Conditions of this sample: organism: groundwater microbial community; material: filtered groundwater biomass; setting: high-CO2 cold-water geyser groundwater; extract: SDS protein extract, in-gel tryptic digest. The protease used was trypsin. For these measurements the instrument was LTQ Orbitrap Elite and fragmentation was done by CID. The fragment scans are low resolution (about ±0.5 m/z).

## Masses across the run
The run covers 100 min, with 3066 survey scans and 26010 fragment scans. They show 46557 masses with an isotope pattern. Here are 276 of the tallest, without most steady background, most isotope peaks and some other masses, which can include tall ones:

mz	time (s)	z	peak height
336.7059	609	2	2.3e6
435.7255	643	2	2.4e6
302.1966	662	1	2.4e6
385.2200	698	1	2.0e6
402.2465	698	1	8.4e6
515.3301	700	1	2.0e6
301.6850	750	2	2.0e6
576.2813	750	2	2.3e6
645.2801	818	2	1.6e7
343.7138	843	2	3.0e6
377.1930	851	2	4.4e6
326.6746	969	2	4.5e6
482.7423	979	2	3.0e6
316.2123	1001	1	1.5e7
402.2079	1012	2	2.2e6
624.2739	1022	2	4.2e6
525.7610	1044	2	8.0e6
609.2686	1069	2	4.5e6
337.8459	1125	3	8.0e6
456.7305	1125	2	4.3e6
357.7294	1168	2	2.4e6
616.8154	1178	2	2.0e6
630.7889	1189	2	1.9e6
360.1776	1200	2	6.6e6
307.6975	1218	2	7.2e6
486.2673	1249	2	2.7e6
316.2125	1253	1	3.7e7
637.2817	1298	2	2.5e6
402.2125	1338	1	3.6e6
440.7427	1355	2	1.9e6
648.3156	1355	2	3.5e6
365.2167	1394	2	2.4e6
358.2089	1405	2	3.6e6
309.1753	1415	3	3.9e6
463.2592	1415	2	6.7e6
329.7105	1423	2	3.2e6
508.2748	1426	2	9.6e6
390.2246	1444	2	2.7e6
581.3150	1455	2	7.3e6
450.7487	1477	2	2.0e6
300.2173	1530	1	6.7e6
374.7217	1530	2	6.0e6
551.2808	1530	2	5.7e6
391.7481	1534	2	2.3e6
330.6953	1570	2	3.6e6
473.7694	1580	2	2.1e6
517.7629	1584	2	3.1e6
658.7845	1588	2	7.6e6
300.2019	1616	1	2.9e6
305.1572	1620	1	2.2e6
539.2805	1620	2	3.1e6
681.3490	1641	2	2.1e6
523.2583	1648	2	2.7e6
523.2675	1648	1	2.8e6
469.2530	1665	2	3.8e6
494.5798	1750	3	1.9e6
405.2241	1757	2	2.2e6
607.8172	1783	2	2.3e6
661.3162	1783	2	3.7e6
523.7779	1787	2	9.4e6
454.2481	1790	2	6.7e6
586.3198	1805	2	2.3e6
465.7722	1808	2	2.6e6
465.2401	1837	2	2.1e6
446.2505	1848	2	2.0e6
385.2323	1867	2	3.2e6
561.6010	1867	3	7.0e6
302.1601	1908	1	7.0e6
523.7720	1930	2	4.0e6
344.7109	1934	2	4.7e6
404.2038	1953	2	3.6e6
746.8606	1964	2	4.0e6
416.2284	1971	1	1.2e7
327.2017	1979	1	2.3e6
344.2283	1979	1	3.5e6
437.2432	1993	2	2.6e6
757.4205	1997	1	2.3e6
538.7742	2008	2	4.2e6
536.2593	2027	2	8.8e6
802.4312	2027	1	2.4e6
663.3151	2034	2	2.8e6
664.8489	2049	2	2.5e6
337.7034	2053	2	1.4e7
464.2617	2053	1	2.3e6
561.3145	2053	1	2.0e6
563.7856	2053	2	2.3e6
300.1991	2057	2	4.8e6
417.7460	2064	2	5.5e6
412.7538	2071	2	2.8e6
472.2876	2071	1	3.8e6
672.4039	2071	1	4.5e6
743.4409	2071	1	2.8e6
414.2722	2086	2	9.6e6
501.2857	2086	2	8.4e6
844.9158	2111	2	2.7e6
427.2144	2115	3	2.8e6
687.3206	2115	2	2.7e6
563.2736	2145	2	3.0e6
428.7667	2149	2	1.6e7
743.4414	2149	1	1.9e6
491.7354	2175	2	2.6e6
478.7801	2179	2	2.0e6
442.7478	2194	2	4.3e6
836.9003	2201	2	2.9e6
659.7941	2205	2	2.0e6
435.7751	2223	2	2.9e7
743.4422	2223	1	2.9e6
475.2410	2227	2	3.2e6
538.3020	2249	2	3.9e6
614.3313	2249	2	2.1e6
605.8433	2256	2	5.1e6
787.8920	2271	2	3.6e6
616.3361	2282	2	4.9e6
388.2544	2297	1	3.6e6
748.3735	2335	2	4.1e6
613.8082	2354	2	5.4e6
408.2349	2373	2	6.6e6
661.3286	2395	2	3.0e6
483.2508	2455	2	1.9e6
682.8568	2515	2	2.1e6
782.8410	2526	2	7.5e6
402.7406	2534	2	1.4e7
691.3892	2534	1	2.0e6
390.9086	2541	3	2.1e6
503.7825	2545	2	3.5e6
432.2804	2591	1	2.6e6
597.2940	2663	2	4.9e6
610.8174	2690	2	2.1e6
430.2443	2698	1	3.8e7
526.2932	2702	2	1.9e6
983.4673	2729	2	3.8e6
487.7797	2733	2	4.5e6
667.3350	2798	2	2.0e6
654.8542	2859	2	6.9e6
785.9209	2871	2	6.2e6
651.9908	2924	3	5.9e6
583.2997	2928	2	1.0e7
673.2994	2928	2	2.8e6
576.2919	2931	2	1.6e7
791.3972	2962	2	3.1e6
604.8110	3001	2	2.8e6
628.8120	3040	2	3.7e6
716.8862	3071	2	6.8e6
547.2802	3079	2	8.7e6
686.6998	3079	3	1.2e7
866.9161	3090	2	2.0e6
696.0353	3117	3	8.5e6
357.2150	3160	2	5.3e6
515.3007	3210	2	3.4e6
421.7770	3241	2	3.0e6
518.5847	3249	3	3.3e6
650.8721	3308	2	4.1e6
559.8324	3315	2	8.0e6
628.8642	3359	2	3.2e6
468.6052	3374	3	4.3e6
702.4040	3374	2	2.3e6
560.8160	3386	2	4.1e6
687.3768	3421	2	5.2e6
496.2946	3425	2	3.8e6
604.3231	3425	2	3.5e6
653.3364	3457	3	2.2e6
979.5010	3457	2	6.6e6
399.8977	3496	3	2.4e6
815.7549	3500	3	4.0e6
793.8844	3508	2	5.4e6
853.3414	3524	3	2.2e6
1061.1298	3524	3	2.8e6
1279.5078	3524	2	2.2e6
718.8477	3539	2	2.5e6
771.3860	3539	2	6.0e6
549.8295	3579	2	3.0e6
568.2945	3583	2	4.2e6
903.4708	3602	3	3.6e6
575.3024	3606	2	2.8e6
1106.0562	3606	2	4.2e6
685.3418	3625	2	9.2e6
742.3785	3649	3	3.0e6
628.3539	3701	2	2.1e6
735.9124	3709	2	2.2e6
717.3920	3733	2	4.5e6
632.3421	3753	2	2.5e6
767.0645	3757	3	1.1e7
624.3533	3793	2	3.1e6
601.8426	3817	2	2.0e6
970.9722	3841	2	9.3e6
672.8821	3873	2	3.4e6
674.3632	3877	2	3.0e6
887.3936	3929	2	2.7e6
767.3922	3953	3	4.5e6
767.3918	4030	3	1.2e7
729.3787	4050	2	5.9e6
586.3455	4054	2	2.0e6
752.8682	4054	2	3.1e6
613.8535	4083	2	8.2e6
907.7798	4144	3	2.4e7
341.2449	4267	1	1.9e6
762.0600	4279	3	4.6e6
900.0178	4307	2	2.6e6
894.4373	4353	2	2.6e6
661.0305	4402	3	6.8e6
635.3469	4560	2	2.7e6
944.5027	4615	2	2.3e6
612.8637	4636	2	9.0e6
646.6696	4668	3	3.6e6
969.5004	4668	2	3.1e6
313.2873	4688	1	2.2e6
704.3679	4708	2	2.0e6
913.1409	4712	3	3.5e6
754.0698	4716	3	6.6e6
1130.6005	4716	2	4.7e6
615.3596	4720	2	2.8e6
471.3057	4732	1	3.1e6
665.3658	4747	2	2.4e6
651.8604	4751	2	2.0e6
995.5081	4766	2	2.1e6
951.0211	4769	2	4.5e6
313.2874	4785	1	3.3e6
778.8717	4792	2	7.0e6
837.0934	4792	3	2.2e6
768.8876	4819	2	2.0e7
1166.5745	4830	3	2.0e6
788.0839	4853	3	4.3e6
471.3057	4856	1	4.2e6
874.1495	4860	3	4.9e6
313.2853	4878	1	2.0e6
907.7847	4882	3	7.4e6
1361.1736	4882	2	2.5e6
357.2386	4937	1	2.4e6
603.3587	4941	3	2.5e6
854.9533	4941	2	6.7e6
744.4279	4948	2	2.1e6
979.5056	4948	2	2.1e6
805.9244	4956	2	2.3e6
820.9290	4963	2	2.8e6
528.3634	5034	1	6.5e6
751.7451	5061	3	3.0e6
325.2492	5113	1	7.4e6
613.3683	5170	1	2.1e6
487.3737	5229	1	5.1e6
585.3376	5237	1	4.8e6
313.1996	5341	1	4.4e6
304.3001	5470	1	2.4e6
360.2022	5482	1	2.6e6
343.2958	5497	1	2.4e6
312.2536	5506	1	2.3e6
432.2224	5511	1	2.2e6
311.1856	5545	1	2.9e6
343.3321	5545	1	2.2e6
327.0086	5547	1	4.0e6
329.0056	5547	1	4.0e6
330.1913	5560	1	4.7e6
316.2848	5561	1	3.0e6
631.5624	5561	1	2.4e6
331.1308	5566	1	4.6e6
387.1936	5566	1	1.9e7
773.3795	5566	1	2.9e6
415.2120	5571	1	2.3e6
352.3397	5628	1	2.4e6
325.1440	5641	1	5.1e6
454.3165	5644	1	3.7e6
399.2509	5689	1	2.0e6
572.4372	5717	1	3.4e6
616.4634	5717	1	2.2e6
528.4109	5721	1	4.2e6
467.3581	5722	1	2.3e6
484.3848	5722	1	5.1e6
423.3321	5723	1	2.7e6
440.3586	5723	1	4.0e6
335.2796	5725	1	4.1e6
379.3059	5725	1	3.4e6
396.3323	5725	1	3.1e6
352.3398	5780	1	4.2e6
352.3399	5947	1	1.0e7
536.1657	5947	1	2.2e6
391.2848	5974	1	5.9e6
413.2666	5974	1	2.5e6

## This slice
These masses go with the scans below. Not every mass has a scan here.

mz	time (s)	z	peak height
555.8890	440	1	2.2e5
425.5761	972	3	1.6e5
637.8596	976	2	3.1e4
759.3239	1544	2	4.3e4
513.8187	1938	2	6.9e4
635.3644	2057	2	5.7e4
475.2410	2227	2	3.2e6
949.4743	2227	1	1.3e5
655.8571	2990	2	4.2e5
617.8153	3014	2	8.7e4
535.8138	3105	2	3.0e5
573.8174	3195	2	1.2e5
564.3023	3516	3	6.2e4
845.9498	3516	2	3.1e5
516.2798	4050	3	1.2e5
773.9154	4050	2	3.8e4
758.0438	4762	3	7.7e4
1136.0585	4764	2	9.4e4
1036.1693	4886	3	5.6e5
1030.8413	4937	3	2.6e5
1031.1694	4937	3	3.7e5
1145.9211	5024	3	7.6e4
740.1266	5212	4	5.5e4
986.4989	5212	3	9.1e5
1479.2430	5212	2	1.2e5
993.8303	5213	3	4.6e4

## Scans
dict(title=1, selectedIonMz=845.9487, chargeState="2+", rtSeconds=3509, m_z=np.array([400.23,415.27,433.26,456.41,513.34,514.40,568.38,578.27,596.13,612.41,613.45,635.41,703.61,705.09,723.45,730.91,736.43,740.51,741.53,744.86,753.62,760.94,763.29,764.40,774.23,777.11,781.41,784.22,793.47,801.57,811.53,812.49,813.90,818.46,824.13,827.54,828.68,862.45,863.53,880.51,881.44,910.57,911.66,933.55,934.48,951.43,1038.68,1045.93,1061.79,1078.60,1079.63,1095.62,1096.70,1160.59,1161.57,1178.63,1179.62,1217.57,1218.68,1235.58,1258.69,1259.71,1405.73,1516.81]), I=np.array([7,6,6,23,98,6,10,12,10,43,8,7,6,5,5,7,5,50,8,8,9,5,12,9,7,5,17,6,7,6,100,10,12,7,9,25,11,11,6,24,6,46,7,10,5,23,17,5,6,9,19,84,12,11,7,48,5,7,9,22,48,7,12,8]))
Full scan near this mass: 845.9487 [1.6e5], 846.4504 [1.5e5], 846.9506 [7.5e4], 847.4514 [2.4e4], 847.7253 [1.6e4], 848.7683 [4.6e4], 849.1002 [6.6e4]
Annotation: 811.53 (y(8)) | 513.34 (y(5)) | 1095.62 (y(11)) | 740.51 (y(7)) | 1178.63 (b(11)) | 1258.69 (y(12)) | 910.57 (y(9)) | 612.41 (y(6)) | 880.51 (b(8)) | 951.43 (b(9)) | 456.41 (y(4)) | 1235.58 (b(12)) | 1079.63 (b(10)) | 781.41 (b(7)) | 1038.68 (y(10)) | 763.29 (b(7)-H2O) | 1096.70 (y(11) isotope) | 578.27 (b(5)-H2O) | 1405.73 (y(13)) | 862.45 (b(8)-H2O) | 1160.59 (b(11)-H2O) | 812.49 (y(8) isotope) | 568.38 (a(5)) | 933.55 (b(9)-H2O) | 1078.60 (y(11)-NH3) | 1218.68 (b(12)-NH3) | 741.53 (y(7) isotope) | 613.45 (y(6) isotope) | 1516.81 (b(15)) | 635.41 (b(6)-H2O) | 911.66 (y(9) isotope) | 1217.57 (b(12)-H2O) | 1259.71 (y(12) isotope) | 881.44 (b(8) isotope) | 703.61 (y(13)++) | 415.27 (b(4)-H2O) | 433.26 (b(4)) | 514.40 (y(5) isotope) | 723.45 (y(7)-NH3) | 1179.62 (b(11) isotope)
Assignment: SPTFYGQVAQVGPLAR
Estimated confidence: 99%

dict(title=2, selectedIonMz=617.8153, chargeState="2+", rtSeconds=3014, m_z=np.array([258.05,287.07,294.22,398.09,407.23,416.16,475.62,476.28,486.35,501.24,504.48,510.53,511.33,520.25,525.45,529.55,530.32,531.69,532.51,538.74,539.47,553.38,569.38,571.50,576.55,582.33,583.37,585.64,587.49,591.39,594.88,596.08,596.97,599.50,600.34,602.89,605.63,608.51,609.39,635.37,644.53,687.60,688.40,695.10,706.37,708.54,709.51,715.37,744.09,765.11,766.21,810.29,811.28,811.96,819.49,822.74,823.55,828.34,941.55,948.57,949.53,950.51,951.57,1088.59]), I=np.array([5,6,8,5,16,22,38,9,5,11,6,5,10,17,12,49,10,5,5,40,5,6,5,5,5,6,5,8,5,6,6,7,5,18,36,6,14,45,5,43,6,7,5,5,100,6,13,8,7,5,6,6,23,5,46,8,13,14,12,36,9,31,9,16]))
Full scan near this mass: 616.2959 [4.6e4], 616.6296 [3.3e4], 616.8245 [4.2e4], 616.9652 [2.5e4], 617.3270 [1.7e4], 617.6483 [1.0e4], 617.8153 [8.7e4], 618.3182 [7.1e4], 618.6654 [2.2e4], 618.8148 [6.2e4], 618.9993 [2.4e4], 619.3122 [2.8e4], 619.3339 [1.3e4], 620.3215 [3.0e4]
Annotation: 706.37 (y(6)) | 819.49 (y(7)) | 608.51 (p-H2O++) | 635.37 (y(5)) | 538.74 (y(9)++) | 600.34 (b(6)) | 948.57 (y(8)) | 416.16 (b(4)) | 520.25 (y(4)) | 1088.59 (b(10)) | 407.23 (y(3)) | 828.34 (b(8)) | 941.55 (b(9)) | 501.24 (a(5)) | 511.33 (b(5)-H2O) | 949.53 (y(8) isotope) | 294.22 (y(2)) | 715.37 (b(7)) | 582.33 (b(6)-H2O) | 287.07 (b(3))
Assignment: SAQELADIIM(ox)K
Estimated confidence: 90%

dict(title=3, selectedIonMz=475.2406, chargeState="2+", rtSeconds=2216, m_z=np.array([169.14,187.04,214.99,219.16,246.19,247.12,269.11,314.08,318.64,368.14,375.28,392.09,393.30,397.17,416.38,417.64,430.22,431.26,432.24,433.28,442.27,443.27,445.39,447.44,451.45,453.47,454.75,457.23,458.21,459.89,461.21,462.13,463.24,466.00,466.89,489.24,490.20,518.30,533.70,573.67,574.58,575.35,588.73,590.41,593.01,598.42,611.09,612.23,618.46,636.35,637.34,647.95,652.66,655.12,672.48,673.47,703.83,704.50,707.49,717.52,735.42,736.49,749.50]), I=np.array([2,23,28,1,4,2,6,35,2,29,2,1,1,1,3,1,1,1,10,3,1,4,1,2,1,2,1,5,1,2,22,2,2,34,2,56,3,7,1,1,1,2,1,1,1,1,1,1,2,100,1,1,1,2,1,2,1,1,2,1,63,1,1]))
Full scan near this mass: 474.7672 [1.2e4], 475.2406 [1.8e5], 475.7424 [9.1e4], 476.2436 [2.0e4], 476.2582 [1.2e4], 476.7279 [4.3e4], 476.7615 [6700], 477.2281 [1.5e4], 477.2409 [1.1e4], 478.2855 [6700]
Annotation: 636.35 (y(6)) | 735.42 (y(7)) | 489.24 (y(5)) | 314.08 (b(3)) | 466.00 (p-H2O++) | 368.14 (y(7)++) | 214.99 (b(2)) | 187.04 (a(2)) | 461.21 (b(4)) | 432.24 (y(4)) | 518.30 (b(5)) | 443.27 (b(4)-H2O) | 246.19 (y(2)) | 490.20 (y(5) isotope) | 575.35 (b(6)) | 318.64 (y(6)++) | 462.13 (b(4) isotope) | 637.34 (y(6) isotope) | 736.49 (y(7) isotope)
Assignment: DVVFGGEAR
Estimated confidence: 99%

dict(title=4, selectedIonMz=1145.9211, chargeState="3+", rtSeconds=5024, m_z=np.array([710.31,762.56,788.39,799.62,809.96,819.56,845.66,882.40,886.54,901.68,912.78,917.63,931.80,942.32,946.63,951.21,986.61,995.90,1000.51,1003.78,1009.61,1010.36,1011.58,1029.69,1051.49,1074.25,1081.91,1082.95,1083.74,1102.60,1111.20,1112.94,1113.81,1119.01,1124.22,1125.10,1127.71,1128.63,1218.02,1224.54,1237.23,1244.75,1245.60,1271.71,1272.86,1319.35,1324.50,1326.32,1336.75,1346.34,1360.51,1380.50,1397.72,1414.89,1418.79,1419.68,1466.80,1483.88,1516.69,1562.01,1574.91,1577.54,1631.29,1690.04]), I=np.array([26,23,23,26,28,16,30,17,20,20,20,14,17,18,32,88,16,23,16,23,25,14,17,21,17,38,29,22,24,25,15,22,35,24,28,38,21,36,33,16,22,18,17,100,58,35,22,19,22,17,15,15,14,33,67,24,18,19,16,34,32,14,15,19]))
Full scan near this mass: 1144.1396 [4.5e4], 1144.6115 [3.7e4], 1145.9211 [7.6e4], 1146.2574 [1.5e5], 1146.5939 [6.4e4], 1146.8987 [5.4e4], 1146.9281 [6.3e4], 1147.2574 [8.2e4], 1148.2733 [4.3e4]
Annotation: 1271.71 (y(11)) | 951.21 (b(21)-H2O++) | 1418.79 (y(12)) | 1272.86 (y(11) isotope) | 1074.25 (b(23)-H2O++) | 1319.35 (b(27)++) | 1562.01 (b(16)) | 1414.89 (b(15)) | 1574.91 (y(14)) | 946.63 (y(8)) | 845.66 (b(18)++) | 809.96 (b(17)++) | 799.62 (y(7)) | 1009.61 (b(22)++) | 1419.68 (y(12) isotope) | 762.56 (b(7)) | 1690.04 (b(18)) | 1244.75 (b(13)) | 1466.80 (b(30)-H2O++) | 1011.58 (y(19)++) | 931.80 (b(20)++) | 1245.60 (b(13) isotope)
Assignment: FPIGISFPAGSGLVAFGAATGVM(ox)PLDM(ox)PESVLVR
Estimated confidence: 90%

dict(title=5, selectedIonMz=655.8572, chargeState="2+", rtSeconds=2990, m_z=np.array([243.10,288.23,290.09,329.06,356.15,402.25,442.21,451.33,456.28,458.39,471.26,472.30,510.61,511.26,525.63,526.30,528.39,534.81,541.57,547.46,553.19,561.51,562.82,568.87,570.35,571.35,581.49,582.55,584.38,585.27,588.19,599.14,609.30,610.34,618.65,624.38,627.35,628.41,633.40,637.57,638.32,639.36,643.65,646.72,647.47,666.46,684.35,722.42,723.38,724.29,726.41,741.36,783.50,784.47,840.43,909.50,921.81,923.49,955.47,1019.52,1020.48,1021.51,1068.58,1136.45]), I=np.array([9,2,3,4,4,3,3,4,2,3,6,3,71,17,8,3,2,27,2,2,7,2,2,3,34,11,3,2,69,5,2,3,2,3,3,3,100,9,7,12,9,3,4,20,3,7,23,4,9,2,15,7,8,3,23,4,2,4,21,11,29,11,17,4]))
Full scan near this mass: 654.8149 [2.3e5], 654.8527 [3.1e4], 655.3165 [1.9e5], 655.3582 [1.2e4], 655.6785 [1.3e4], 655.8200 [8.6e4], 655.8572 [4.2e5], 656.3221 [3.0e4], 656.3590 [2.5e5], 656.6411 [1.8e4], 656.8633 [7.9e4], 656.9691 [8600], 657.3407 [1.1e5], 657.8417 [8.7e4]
Annotation: 627.35 (y(6)) | 570.35 (y(5)) | 534.81 (y(11)++) | 840.43 (y(9)) | 684.35 (b(7)) | 955.47 (y(10)) | 646.72 (p-H2O++) | 511.26 (b(5)-NH3) | 1068.58 (y(11)) | 726.41 (y(7)) | 571.35 (y(5) isotope) | 628.41 (y(6) isotope) | 723.38 (b(8)-H2O) | 243.10 (b(2)) | 783.50 (y(8)) | 741.36 (b(8)) | 471.26 (b(4)) | 585.27 (b(6)) | 909.50 (b(10)) | 356.15 (b(3)) | 1136.45 (b(12)) | 610.34 (y(6)-NH3) | 784.47 (y(8) isotope) | 402.25 (y(3)) | 528.39 (b(5)) | 609.30 (y(6)-H2O) | 724.29 (b(8)-H2O isotope) | 288.23 (y(2)) | 456.28 (y(4)-NH3)
Assignment: LEIDGGVGPANIR
Estimated confidence: 99%

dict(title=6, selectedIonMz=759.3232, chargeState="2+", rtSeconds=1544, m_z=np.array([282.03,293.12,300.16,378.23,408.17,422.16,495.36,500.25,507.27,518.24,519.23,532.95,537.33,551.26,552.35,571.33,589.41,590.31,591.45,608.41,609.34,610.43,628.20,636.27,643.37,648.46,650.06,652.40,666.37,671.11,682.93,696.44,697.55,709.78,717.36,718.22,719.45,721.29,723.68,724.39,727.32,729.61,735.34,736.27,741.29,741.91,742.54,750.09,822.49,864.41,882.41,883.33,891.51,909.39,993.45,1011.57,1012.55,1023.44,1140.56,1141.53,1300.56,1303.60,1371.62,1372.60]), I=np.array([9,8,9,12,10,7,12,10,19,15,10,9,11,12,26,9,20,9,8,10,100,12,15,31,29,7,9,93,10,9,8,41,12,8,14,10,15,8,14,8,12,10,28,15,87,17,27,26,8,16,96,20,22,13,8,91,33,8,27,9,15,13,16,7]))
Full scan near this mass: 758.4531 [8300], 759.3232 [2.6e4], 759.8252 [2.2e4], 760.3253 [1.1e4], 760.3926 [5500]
Annotation: 609.34 (y(7)) | 882.41 (y(10)) | 652.40 (y(13)++) | 1011.57 (y(11)) | 696.44 (y(8)) | 1012.55 (y(11) isotope) | 636.27 (b(5)) | 1140.56 (y(12)) | 552.35 (y(6)) | 883.33 (y(10) isotope) | 507.27 (b(4)) | 864.41 (y(10)-H2O) | 1371.62 (b(14)) | 1300.56 (b(13)) | 909.39 (b(8)) | 1303.60 (y(13)) | 697.55 (y(8) isotope) | 610.43 (y(7) isotope) | 378.23 (b(3)) | 495.36 (y(5)) | 608.41 (a(5)) | 1141.53 (y(12) isotope) | 1023.44 (b(10)) | 709.78 (y(14)++) | 822.49 (b(7)) | 993.45 (y(11)-H2O) | 1372.60 (b(14) isotope)
Assignment: VDYEEEGSGGGGYAK
Estimated confidence: 99%

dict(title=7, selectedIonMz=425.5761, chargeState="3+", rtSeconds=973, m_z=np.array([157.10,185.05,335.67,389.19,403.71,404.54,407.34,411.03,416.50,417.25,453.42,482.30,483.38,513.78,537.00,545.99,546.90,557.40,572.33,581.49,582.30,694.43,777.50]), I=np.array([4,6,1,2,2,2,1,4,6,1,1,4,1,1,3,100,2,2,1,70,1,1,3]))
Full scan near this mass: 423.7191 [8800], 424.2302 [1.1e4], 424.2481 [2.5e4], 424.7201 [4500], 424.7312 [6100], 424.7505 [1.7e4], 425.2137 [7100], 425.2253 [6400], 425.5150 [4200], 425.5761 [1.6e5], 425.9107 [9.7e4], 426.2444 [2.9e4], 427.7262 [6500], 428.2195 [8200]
Annotation: 545.99 (y(10)++) | 581.49 (y(11)++ or y(5)) | 185.05 (b(2)) | 157.10 (a(2)) | 482.30 (y(4)) | 777.50 (y(7)) | 537.00 (y(10)-H2O++) | 389.19 (y(7)++) | 694.43 (b(7)) | 483.38 (y(4) isotope)
Assignment: IAGQKPVVTM(ox)SK
Estimated confidence: 90%

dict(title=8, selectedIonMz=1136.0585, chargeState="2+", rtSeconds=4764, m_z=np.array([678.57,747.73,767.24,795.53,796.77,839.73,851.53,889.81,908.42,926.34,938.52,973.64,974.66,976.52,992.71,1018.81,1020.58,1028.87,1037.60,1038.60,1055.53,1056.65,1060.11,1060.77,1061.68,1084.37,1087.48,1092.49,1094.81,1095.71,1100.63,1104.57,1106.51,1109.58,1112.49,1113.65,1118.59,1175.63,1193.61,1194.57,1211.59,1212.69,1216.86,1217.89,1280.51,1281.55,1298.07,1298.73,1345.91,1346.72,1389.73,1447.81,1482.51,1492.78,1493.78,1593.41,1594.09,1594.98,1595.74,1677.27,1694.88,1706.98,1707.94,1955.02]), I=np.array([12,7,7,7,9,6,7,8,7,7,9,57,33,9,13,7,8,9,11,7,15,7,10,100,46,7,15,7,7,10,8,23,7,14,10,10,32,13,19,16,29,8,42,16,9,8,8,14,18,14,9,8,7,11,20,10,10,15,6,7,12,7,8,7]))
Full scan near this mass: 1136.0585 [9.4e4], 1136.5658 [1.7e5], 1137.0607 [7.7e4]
Annotation: 1060.77 (y(10)) | 973.64 (y(9)) | 1061.68 (y(10) isotope) | 1216.86 (y(12)) | 974.66 (y(9) isotope) | 1211.59 (b(11)) | 1193.61 (b(11)-H2O) | 1345.91 (y(13)) | 1217.89 (y(12) isotope) | 1194.57 (b(11)-H2O isotope) | 1055.53 (b(9)) | 1298.73 (b(12)) | 1346.72 (y(13) isotope) | 1694.88 (b(16)) | 678.57 (b(6)) | 1492.78 (y(14)) | 1037.60 (b(9)-H2O) | 1594.09 (y(15)) | 1112.49 (b(10)) | 1707.94 (y(16) isotope) | 1212.69 (b(11) isotope) | 1955.02 (b(18)) | 1056.65 (b(9) isotope) | 908.42 (b(8)-H2O) | 1706.98 (y(16)) | 747.73 (y(7))
Assignment: SSNEFLTM(ox)EGVSPEAVFLLGK
Estimated confidence: 99%

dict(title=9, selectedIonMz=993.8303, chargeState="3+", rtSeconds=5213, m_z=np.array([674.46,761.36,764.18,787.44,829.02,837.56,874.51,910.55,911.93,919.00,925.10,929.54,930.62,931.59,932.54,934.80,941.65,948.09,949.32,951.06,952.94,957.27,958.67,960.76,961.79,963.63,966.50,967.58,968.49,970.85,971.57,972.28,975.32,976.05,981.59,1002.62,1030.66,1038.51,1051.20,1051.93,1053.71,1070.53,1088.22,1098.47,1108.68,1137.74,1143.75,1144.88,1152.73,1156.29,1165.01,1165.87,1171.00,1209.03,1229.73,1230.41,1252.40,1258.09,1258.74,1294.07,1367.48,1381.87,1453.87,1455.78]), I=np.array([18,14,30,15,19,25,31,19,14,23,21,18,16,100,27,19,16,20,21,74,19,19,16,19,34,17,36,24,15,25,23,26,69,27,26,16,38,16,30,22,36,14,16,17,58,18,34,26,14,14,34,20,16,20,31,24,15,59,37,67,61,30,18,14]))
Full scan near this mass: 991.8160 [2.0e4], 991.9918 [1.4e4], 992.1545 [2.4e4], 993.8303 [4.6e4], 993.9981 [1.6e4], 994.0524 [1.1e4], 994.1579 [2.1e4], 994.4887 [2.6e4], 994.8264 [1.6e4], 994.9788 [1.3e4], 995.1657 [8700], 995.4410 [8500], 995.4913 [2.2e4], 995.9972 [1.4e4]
Annotation: 931.59 (y(9)) | 951.06 (y(17)++) | 975.32 (b(17)++) | 1294.07 (y(24)++) | 1367.48 (y(25)++) | 1258.09 (y(23)++) | 1108.68 (y(20)++) | 1030.66 (y(10)) | 966.50 (b(9)) | 1053.71 (b(19)++) | 1143.75 (y(11)) | 1165.01 (y(21)++) | 1229.73 (y(22)++) | 874.51 (y(8)) | 1051.20 (y(19)++) | 764.18 (b(14)++) | 1381.87 (b(25)++) | 932.54 (y(9) isotope) | 1144.88 (y(11) isotope) | 837.56 (b(15)++) | 967.58 (b(9) isotope) | 919.00 (b(16)++) | 1453.87 (y(13)) | 674.46 (y(6)) | 1088.22 (b(20)-H2O++) | 787.44 (y(7)) | 1455.78 (b(13))
Assignment: M(ox)VFAGELDSLPEQAFYLVGSIDEVIAK with a sodium ion in place of a proton (+21.982 Da); the site is not settled
Estimated confidence: 90%

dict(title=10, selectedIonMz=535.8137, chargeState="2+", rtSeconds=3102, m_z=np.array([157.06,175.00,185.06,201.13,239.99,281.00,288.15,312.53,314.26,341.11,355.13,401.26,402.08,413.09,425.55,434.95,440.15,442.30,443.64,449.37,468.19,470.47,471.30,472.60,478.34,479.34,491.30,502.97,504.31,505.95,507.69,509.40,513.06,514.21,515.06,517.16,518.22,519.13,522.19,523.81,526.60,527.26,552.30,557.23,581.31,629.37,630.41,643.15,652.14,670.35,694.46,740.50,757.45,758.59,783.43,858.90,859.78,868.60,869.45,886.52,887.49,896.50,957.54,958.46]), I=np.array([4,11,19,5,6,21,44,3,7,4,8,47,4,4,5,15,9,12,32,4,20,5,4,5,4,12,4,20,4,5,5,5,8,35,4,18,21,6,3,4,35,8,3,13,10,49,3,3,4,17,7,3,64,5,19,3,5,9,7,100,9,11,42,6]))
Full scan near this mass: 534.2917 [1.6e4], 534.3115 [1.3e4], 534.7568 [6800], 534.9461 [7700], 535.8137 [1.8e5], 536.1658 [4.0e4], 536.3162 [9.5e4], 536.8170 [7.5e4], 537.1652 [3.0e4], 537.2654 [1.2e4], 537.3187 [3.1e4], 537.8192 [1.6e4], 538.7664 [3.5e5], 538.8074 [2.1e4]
Annotation: 886.52 (y(7)) | 757.45 (y(6)) | 629.37 (y(5)) | 401.26 (y(3)) | 288.15 (y(2)) | 957.54 (y(8)) | 514.21 (y(4)) | 526.60 (p-H2O++) | 443.64 (y(7)++) | 185.06 (b(2)) | 783.43 (b(7)) | 670.35 (b(6)) | 434.95 (y(7)-H2O++) | 557.23 (b(5)) | 442.30 (b(4)) | 479.34 (y(8)++) | 896.50 (b(8)) | 175.00 (y(1)) | 887.49 (y(7) isotope) | 314.26 (b(3)) | 958.46 (y(8) isotope) | 758.59 (y(6) isotope) | 515.06 (y(4) isotope) | 402.08 (y(3) isotope) | 740.50 (y(6)-NH3) | 630.41 (y(5) isotope)
Assignment: IAEQDLILR
Estimated confidence: 99%

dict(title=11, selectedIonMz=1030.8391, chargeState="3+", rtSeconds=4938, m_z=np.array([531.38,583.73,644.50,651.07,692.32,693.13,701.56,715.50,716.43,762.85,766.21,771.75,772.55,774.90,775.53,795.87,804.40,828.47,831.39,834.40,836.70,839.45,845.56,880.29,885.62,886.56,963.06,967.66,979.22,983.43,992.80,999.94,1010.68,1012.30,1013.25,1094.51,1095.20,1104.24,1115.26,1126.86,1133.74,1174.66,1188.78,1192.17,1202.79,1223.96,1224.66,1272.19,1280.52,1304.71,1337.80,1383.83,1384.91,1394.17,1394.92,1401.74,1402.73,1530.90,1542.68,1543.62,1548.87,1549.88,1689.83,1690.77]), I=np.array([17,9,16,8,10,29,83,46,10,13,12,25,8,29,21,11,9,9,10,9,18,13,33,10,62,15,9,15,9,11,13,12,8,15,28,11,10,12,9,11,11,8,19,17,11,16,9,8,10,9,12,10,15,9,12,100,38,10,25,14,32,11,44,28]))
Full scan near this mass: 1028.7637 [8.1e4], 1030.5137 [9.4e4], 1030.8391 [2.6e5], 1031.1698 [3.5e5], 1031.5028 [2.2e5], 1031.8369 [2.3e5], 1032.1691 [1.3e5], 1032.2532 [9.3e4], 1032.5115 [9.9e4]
Annotation: 1401.74 (y(13)) | 701.56 (y(13)++) | 885.62 (y(8)) | 715.50 (y(6)) | 1689.83 (b(15)) | 1402.73 (y(13) isotope) | 845.56 (b(15)++) | 1548.87 (y(14)) | 774.90 (y(14)++) | 1690.77 (b(15) isotope) | 1542.68 (b(14)) | 1188.78 (b(22)++) | 836.70 (b(15)-H2O++) | 531.38 (y(4)) | 1192.17 (y(21)++) | 644.50 (y(5)) | 886.56 (y(8) isotope) | 967.66 (b(9)) | 1543.62 (b(14) isotope) | 839.45 (b(8)) | 1337.80 (b(25)++) | 1549.88 (y(14) isotope) | 1133.74 (y(10)) | 1126.86 (y(20)++) | 1383.83 (y(13)-H2O) | 716.43 (y(6) isotope) | 1530.90 (y(14)-H2O) | 828.47 (y(7)) | 1304.71 (y(12)) | 1394.17 (b(26)++) | 651.07 (b(12)++)
Assignment: VHGLSDVMQGEM(ox)LEFPGNTFGLALNLER
Estimated confidence: 70%
Other possibilities: VHGLSDVM(ox)QGEMLEFPGNTFGLALNLER 30%

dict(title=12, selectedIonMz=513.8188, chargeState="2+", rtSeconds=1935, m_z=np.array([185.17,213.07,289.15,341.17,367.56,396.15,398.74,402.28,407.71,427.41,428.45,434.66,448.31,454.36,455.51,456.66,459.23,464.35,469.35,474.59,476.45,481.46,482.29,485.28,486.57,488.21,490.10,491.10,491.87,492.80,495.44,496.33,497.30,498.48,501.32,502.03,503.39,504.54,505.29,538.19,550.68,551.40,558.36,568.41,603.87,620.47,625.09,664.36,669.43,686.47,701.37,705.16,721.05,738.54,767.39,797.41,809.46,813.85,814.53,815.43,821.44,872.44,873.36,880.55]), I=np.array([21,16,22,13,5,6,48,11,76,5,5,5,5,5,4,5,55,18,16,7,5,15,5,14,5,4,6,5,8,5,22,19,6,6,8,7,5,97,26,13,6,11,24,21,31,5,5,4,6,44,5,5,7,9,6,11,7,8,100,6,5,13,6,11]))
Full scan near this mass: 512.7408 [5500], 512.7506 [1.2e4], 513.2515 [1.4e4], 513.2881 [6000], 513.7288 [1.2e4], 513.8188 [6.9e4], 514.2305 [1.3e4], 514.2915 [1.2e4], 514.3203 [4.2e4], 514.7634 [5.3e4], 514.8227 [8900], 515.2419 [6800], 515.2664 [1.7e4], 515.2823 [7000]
Annotation: 814.53 (y(8)) | 504.54 (p-H2O++) | 407.71 (y(8)++) | 459.23 (y(5)) | 686.47 (y(7)) | 558.36 (y(6)) | 289.15 (y(3)) | 185.17 (a(2)) | 568.41 (b(5)) | 464.35 (y(9)++) | 469.35 (b(4)) | 213.07 (b(2)) | 341.17 (b(3)) | 551.40 (b(5)-NH3) | 797.41 (y(8)-NH3) | 402.28 (y(4)) | 880.55 (b(9)) | 738.54 (b(7)) | 809.46 (b(8)) | 669.43 (y(7)-NH3) | 815.43 (y(8) isotope)
Assignment: VIQQVGLAAK
Estimated confidence: 99%

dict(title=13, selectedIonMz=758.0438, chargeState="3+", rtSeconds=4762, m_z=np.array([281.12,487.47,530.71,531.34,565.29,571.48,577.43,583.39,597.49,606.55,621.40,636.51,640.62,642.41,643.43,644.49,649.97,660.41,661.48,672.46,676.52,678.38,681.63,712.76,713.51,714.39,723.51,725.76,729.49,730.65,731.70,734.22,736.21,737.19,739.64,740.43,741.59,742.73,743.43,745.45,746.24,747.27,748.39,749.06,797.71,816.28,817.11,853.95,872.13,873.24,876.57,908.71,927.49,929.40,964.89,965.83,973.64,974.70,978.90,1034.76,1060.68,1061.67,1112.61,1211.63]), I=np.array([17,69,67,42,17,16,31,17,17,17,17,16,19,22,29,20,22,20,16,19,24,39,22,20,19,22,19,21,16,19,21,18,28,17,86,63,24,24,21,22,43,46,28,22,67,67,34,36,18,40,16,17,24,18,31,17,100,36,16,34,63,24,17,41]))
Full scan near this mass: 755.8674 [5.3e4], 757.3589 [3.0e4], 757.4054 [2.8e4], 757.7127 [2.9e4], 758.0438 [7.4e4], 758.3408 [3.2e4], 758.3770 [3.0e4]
Annotation: 973.64 (y(9)) | 487.47 (y(9)++) | 797.71 (y(15)++) | 530.71 (y(10)++) | 1060.68 (y(10)) | 747.27 (y(14)++) | 1211.63 (b(11)) | 678.38 (b(6)) | 974.70 (y(9) isotope) | 853.95 (y(16)++) | 1034.76 (b(19)++) | 577.43 (y(5)) | 927.49 (y(17)++) | 1061.67 (y(10) isotope) | 676.52 (y(6)) | 649.97 (b(12)++) | 660.41 (b(6)-H2O) | 606.55 (b(11)++) | 1112.61 (b(10)) | 565.29 (b(5)) | 597.49 (b(11)-H2O++) | 729.49 (y(7)-H2O) | 876.57 (y(8))
Assignment: SSNEFLTM(ox)EGVSPEAVFLLGK with an M+1 precursor
Estimated confidence: 99%

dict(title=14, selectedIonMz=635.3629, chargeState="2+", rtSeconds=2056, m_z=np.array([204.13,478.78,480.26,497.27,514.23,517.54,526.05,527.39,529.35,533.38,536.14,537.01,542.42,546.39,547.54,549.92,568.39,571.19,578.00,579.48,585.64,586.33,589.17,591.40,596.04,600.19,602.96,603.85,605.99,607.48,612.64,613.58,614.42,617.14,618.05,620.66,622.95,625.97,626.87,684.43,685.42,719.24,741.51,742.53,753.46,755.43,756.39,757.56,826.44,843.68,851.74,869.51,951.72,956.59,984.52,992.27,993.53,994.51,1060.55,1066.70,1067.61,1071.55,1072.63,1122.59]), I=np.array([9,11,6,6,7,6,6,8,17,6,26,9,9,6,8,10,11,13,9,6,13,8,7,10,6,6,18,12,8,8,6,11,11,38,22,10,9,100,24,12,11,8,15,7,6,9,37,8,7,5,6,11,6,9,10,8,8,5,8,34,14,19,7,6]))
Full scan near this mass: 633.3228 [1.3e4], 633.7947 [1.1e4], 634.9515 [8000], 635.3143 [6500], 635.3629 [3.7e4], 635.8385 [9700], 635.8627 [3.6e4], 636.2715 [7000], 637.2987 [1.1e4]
Annotation: 625.97 (p-H2O++) | 756.39 (y(7)) | 1066.70 (b(10)) | 1071.55 (y(10)) | 529.35 (y(5)) | 741.51 (b(7)) | 1067.61 (b(10) isotope) | 478.78 (y(9)++) | 869.51 (y(8)) | 956.59 (y(9)) | 204.13 (y(2)) | 757.56 (y(7) isotope) | 514.23 (b(5)) | 742.53 (b(7) isotope) | 1072.63 (y(10) isotope) | 951.72 (b(9)) | 851.74 (y(8)-H2O) | 497.27 (b(5)-NH3)
Assignment: VVDSLARPIDGK
Estimated confidence: 99%

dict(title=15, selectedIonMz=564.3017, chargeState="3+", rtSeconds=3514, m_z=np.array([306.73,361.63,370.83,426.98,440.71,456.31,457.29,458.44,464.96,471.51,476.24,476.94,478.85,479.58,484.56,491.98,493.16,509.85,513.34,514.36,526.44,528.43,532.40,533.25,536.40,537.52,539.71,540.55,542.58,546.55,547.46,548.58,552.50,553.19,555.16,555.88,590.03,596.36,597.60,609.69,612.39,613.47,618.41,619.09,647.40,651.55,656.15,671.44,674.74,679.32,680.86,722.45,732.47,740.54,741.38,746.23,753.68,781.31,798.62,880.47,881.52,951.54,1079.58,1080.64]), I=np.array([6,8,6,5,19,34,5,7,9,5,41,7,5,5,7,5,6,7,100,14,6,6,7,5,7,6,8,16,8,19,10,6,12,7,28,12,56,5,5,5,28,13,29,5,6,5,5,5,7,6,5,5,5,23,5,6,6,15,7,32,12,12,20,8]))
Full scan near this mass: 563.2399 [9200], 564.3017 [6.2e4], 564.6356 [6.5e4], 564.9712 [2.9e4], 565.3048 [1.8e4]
Same neutral mass as scan 1, at another charge and at about the same time. The peaks in common include that scan's b(7), b(8), b(9), b(10), y(4), y(5), y(6) and y(7).
Annotation: 513.34 (y(5)) | 590.03 (b(11)++) | 476.24 (b(9)++) | 456.31 (y(4)) | 880.47 (b(8)) | 618.41 (b(12)++) | 612.39 (y(6)) | 740.54 (y(7)) | 1079.58 (b(10)) | 440.71 (b(8)++) | 540.55 (b(10)++) | 781.31 (b(7)) | 514.36 (y(5) isotope) | 613.47 (y(6) isotope) | 881.52 (b(8) isotope) | 951.54 (b(9)) | 1080.64 (b(10) isotope) | 306.73 (y(6)++) | 457.29 (y(4) isotope) | 596.36 (b(5)) | 741.38 (y(7) isotope) | 722.45 (y(7)-H2O)
Assignment: SPTFYGQVAQVGPLAR
Estimated confidence: 99%

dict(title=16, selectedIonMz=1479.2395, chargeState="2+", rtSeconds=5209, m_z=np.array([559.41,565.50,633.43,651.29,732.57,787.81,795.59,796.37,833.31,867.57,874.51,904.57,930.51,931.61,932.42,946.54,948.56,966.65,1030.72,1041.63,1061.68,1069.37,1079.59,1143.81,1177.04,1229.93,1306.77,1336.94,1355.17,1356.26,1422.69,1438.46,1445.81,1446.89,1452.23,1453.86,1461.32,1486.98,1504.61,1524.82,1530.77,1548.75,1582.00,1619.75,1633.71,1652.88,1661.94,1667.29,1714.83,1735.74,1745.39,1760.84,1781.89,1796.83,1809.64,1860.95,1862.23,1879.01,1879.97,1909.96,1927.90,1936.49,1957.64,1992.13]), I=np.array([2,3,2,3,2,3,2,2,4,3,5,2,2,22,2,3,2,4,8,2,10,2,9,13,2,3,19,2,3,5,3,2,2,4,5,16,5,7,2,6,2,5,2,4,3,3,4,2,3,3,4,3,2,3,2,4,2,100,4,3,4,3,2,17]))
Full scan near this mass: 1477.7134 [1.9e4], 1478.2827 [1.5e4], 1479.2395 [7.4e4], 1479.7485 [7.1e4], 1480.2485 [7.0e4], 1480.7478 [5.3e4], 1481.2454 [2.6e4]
Against scan 9, this peptide measures about 22.00 Da lighter. Shared peaks include scan 9's y(8), y(9), y(10), y(11) and y(13). Moved by the same mass, divided by the ion's charge: that scan's y(25)++ to 1356.26.
Annotation: 1879.01 (y(17)) | 931.61 (y(9)) | 1306.77 (y(12)) | 1992.13 (y(18)) | 1453.86 (y(13)) | 1143.81 (y(11)) | 1061.68 (b(10)-H2O) | 1079.59 (b(10)) | 1030.72 (y(10)) | 1524.82 (y(14)) | 1356.26 (y(25)++) | 874.51 (y(8)) | 1860.95 (y(17)-H2O) | 1879.97 (y(17) isotope) | 1927.90 (b(17)) | 651.29 (b(6)) | 1909.96 (b(17)-H2O) | 1652.88 (y(15)) | 1796.83 (b(16)-H2O) | 932.42 (y(9) isotope) | 559.41 (y(5)) | 633.43 (b(6)-H2O) | 948.56 (b(9)-H2O)
Assignment: M(ox)VFAGELDSLPEQAFYLVGSIDEVIAK
Estimated confidence: 99%

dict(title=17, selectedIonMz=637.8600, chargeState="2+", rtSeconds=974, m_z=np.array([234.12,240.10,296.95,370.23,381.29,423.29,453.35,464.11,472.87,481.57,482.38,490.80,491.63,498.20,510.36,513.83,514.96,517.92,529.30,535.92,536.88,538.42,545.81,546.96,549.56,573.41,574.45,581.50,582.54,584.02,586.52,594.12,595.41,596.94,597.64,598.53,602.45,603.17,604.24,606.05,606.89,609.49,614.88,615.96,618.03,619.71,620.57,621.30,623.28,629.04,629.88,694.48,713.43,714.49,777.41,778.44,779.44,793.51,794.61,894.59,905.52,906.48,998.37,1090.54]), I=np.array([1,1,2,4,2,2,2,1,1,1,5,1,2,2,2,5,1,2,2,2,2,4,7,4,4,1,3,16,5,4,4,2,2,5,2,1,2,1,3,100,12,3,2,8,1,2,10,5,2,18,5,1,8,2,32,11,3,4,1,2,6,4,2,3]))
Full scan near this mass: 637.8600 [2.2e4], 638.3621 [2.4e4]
The same neutral mass as scan 7, in a different charge state and at about the same time. The peaks in common include that scan's y(4), y(7) and y(10)++.
Annotation: 777.41 (y(7)) | 629.04 (p-H2O++) | 581.50 (y(11)++ or y(5)) | 778.44 (y(7) isotope) | 545.81 (y(10)++) | 905.52 (y(8)) | 482.38 (y(4)) | 793.51 (b(8)) | 370.23 (b(4)) | 906.48 (y(8) isotope) | 1090.54 (y(10)) | 498.20 (b(5)) | 794.61 (b(8) isotope)
Assignment: IAGQKPVVTM(ox)SK
Estimated confidence: 99%

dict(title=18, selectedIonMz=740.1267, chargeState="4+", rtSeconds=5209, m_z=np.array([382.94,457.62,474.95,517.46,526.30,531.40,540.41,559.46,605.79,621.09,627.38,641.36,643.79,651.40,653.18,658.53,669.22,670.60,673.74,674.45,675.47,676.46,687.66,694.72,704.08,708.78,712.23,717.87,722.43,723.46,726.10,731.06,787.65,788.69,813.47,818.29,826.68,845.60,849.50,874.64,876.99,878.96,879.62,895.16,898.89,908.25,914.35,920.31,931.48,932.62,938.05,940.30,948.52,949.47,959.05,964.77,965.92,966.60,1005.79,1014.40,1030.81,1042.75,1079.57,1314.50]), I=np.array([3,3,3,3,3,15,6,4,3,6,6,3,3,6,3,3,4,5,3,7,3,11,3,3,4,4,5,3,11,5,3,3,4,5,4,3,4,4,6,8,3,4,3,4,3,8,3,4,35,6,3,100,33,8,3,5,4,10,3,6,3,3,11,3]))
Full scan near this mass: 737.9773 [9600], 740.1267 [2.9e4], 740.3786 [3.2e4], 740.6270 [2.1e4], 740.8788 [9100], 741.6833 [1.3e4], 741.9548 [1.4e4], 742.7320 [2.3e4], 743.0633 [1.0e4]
Same neutral mass as scan 16, in a different charge state and at about the same time. The peaks in common include scan 16's b(6), b(10), y(5), y(8), y(9) and y(10).
Annotation: 940.30 (y(17)++) | 931.48 (y(9)) | 948.52 (b(9)-H2O) | 531.40 (b(10)-H2O++) | 1079.57 (b(10)) | 966.60 (b(9)) | 874.64 (y(8)) | 949.47 (b(9)-H2O isotope) | 674.45 (y(6)) | 932.62 (y(9) isotope) | 651.40 (b(6)) | 559.46 (y(5)) | 787.65 (y(7)) | 675.47 (y(6) isotope) | 879.62 (b(8)) | 1030.81 (y(10))
Assignment: M(ox)VFAGELDSLPEQAFYLVGSIDEVIAK
Estimated confidence: 90%

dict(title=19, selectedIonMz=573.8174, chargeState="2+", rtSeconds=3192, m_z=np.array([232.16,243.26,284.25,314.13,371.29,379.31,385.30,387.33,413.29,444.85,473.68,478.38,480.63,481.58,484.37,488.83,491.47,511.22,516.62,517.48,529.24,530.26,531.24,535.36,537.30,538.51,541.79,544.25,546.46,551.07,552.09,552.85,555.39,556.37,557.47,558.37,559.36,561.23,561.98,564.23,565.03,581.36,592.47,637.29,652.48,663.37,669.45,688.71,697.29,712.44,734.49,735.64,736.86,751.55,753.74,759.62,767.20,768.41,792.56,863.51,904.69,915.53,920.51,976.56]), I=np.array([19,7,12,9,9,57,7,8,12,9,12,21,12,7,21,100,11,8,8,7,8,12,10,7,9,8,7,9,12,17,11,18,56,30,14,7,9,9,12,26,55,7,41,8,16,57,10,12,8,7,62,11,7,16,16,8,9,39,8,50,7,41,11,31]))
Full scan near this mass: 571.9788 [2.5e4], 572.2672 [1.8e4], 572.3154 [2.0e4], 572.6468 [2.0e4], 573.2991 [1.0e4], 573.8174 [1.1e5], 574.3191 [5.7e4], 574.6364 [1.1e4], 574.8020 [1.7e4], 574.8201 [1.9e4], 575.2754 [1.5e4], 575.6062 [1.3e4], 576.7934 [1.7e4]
Annotation: 488.83 (y(9)++) | 734.49 (y(7)) | 379.31 (y(3)) | 663.37 (y(6)) | 555.39 (b(6)) | 565.03 (p-H2O++) | 863.51 (y(8)) | 915.53 (b(9)) | 592.47 (y(5)) | 768.41 (b(8)) | 976.56 (y(9)) | 484.37 (b(5)) | 478.38 (y(4)) | 232.16 (y(2)) | 652.48 (b(7)-NH3) | 751.55 (b(8)-NH3) | 413.29 (b(4)) | 284.25 (b(3)) | 735.64 (y(7) isotope) | 669.45 (b(7)) | 537.30 (b(6)-H2O) | 385.30 (a(4))
Assignment: AVIEAANVFGR
Estimated confidence: 99%

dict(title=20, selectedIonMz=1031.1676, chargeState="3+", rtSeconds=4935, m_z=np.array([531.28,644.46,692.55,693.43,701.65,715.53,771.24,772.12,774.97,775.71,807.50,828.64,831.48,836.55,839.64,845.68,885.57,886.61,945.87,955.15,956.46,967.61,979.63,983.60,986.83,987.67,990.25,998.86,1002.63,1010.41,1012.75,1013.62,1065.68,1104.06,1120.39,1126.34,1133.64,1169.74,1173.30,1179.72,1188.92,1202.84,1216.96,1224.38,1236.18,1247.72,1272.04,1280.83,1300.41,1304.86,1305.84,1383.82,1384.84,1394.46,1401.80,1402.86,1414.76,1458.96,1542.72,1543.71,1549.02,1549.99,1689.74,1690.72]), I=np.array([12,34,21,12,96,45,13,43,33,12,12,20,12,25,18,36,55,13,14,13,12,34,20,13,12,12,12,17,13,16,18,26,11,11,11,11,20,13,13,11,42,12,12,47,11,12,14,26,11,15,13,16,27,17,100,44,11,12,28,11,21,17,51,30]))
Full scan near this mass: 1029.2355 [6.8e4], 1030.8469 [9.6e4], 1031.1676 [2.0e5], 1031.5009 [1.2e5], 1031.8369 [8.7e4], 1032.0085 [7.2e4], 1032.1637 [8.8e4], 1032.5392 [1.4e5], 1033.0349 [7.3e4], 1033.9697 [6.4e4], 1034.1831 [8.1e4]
Annotation: 1401.80 (y(13)) | 701.65 (y(13)++) | 885.57 (y(8)) | 1224.38 (b(23)++) | 715.53 (y(6)) | 1402.86 (y(13) isotope) | 772.12 (b(14)++) | 1188.92 (b(22)++) | 845.68 (b(15)++) | 644.46 (y(5)) | 774.97 (y(14)++) | 1384.84 (y(13)-NH3) | 1549.02 (y(14)) | 1133.64 (y(10)) | 828.64 (y(7)) | 839.64 (y(15)++ or b(8)) | 1549.99 (y(14) isotope) | 1383.82 (y(13)-H2O) | 1304.86 (y(12)) | 886.61 (y(8) isotope) | 1305.84 (y(12) isotope) | 1247.72 (y(11)) | 531.28 (y(4)) | 1104.06 (b(20)++) | 1414.76 (b(13))
Assignment: VHGLSDVMQ(deam)GEM(ox)LEFPGNTFGLALNLER
Estimated confidence: 30%
Other possibilities: VHGLSDVM(ox)QGEMLEFPGN(deam)TFGLALNLER 15%; VHGLSDVMQGEM(ox)LEFPGN(deam)TFGLALNLER 5%; VHGLSDVMQGEM(ox)LEFPGNTFGLALNLER with an M+1 precursor 5%

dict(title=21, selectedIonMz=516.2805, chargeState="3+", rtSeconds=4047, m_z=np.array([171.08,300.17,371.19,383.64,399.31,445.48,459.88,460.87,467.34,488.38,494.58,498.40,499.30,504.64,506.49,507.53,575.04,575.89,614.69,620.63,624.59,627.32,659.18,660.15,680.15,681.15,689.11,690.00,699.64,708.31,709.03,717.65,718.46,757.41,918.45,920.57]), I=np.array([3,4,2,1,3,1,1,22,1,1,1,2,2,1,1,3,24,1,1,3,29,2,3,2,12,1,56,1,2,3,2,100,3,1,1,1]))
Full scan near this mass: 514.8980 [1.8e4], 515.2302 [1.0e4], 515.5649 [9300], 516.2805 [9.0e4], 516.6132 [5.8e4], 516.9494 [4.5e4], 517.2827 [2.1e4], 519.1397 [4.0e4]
Annotation: 717.65 (y(12)++) | 689.11 (y(11)++) | 624.59 (y(10)++) | 575.04 (y(9)++) | 460.87 (y(7)++) | 680.15 (y(11)-H2O++) | 300.17 (b(3)) | 399.31 (b(4)) | 171.08 (b(2)) | 620.63 (y(5)) | 627.32 (b(6)) | 920.57 (y(7))
Assignment: LGEVLDYHNFVLK
Estimated confidence: 99%

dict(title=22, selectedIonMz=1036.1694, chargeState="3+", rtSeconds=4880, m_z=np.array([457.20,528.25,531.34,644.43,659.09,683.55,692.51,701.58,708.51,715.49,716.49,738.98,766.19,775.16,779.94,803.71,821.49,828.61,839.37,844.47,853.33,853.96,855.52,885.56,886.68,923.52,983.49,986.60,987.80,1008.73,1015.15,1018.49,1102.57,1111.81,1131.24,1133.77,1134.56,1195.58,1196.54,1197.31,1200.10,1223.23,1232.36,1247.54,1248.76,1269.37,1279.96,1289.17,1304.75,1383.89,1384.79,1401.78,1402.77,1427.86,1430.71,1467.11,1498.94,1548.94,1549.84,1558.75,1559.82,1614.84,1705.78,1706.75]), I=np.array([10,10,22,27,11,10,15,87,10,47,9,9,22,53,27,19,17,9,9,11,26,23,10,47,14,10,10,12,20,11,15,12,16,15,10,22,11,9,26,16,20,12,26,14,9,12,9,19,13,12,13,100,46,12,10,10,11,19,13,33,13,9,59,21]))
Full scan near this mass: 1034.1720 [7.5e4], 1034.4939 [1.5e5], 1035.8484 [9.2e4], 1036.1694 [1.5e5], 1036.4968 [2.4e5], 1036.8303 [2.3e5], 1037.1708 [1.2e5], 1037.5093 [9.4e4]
Annotation: 1401.78 (y(13)) | 701.58 (y(13)++) | 1705.78 (b(15)) | 775.16 (y(14)++) | 885.56 (y(8)) | 715.49 (y(6)) | 1402.77 (y(13) isotope) | 1558.75 (b(14)) | 644.43 (y(5)) | 779.94 (b(14)++) | 1232.36 (b(23)++) | 853.33 (b(15)++) | 1196.54 (b(22)++) | 1133.77 (y(10)) | 531.34 (y(4)) | 1706.75 (b(15) isotope) | 1200.10 (y(21)++) | 987.80 (b(18)++) | 1548.94 (y(14)) | 1102.57 (b(20)-H2O++) | 1111.81 (b(20)++) | 886.68 (y(8) isotope) | 1549.84 (y(14) isotope) | 1559.82 (b(14) isotope) | 1384.79 (y(13)-NH3) | 1304.75 (y(12)) | 1223.23 (b(23)-H2O++) | 659.09 (b(12)++) | 844.47 (b(15)-H2O++) | 855.52 (b(8)) | 983.49 (b(9)) | 1131.24 (b(21)-H2O++) | 708.51 (b(7)) | 716.49 (y(6) isotope) | 839.37 (y(15)++) | 828.61 (y(7))
Assignment: VHGLSDVM(ox)QGEM(ox)LEFPGNTFGLALNLER
Estimated confidence: 98%

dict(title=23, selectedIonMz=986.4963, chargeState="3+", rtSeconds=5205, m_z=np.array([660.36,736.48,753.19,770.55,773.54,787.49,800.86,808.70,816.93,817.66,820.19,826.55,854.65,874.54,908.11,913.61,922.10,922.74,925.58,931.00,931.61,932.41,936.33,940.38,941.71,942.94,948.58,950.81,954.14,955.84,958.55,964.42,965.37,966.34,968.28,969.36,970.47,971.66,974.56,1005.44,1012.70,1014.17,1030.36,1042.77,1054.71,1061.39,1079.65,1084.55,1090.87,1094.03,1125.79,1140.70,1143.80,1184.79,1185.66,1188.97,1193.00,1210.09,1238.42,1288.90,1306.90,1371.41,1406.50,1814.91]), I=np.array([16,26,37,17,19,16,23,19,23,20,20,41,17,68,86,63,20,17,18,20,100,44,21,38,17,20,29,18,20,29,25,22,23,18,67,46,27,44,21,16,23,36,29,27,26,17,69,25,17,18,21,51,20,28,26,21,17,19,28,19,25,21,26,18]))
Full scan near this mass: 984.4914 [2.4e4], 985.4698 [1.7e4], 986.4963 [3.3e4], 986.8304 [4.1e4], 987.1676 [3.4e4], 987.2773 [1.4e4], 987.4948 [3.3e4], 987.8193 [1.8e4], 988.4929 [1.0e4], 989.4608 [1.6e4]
The same neutral mass as scan 16, at another charge and at about the same time. Shared peaks include that scan's b(10), y(8), y(9), y(11) and y(12).
Annotation: 931.61 (y(9)) | 908.11 (b(16)++) | 1079.65 (b(10)) | 874.54 (y(8)) | 932.41 (y(9) isotope) | 826.55 (b(15)++) | 940.38 (y(17)++) | 753.19 (b(14)++) | 1014.17 (b(18)++) | 1042.77 (b(19)++) | 736.48 (a(7)) | 1306.90 (y(12)) | 1012.70 (y(10)-H2O) | 964.42 (b(17)++) | 1125.79 (y(11)-H2O) | 1143.80 (y(11)) | 817.66 (b(15)-H2O++) | 1814.91 (b(16)) | 770.55 (y(7)-NH3) | 787.49 (y(7))
Assignment: M(ox)VFAGELDSLPEQAFYLVGSIDEVIAK
Estimated confidence: 90%

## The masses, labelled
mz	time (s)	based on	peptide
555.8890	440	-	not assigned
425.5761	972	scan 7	IAGQKPVVTM(ox)SK
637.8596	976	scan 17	IAGQKPVVTM(ox)SK
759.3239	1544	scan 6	VDYEEEGSGGGGYAK
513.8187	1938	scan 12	VIQQVGLAAK
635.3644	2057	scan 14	VVDSLARPIDGK
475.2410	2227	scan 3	DVVFGGEAR
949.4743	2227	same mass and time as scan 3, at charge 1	DVVFGGEAR
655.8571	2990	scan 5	LEIDGGVGPANIR
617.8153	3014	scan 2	SAQELADIIM(ox)K
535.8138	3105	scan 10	IAEQDLILR
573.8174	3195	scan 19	AVIEAANVFGR
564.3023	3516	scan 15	SPTFYGQVAQVGPLAR
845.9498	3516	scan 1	SPTFYGQVAQVGPLAR
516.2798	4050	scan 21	LGEVLDYHNFVLK
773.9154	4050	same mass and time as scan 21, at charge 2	LGEVLDYHNFVLK
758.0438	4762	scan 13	SSNEFLTM(ox)EGVSPEAVFLLGK with an M+1 precursor
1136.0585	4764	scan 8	SSNEFLTM(ox)EGVSPEAVFLLGK
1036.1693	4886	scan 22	VHGLSDVM(ox)QGEM(ox)LEFPGNTFGLALNLER
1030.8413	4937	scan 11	VHGLSDVMQGEM(ox)LEFPGNTFGLALNLER (site uncertain)
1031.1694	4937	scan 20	VHGLSDVMQ(deam)GEM(ox)LEFPGNTFGLALNLER (only a guess)
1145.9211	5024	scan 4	FPIGISFPAGSGLVAFGAATGVM(ox)PLDM(ox)PESVLVR
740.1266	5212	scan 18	M(ox)VFAGELDSLPEQAFYLVGSIDEVIAK
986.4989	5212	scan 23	M(ox)VFAGELDSLPEQAFYLVGSIDEVIAK
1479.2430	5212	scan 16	M(ox)VFAGELDSLPEQAFYLVGSIDEVIAK
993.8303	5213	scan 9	M(ox)VFAGELDSLPEQAFYLVGSIDEVIAK and a sodium ion in place of a proton (+21.982 Da), position not fixed by the fragments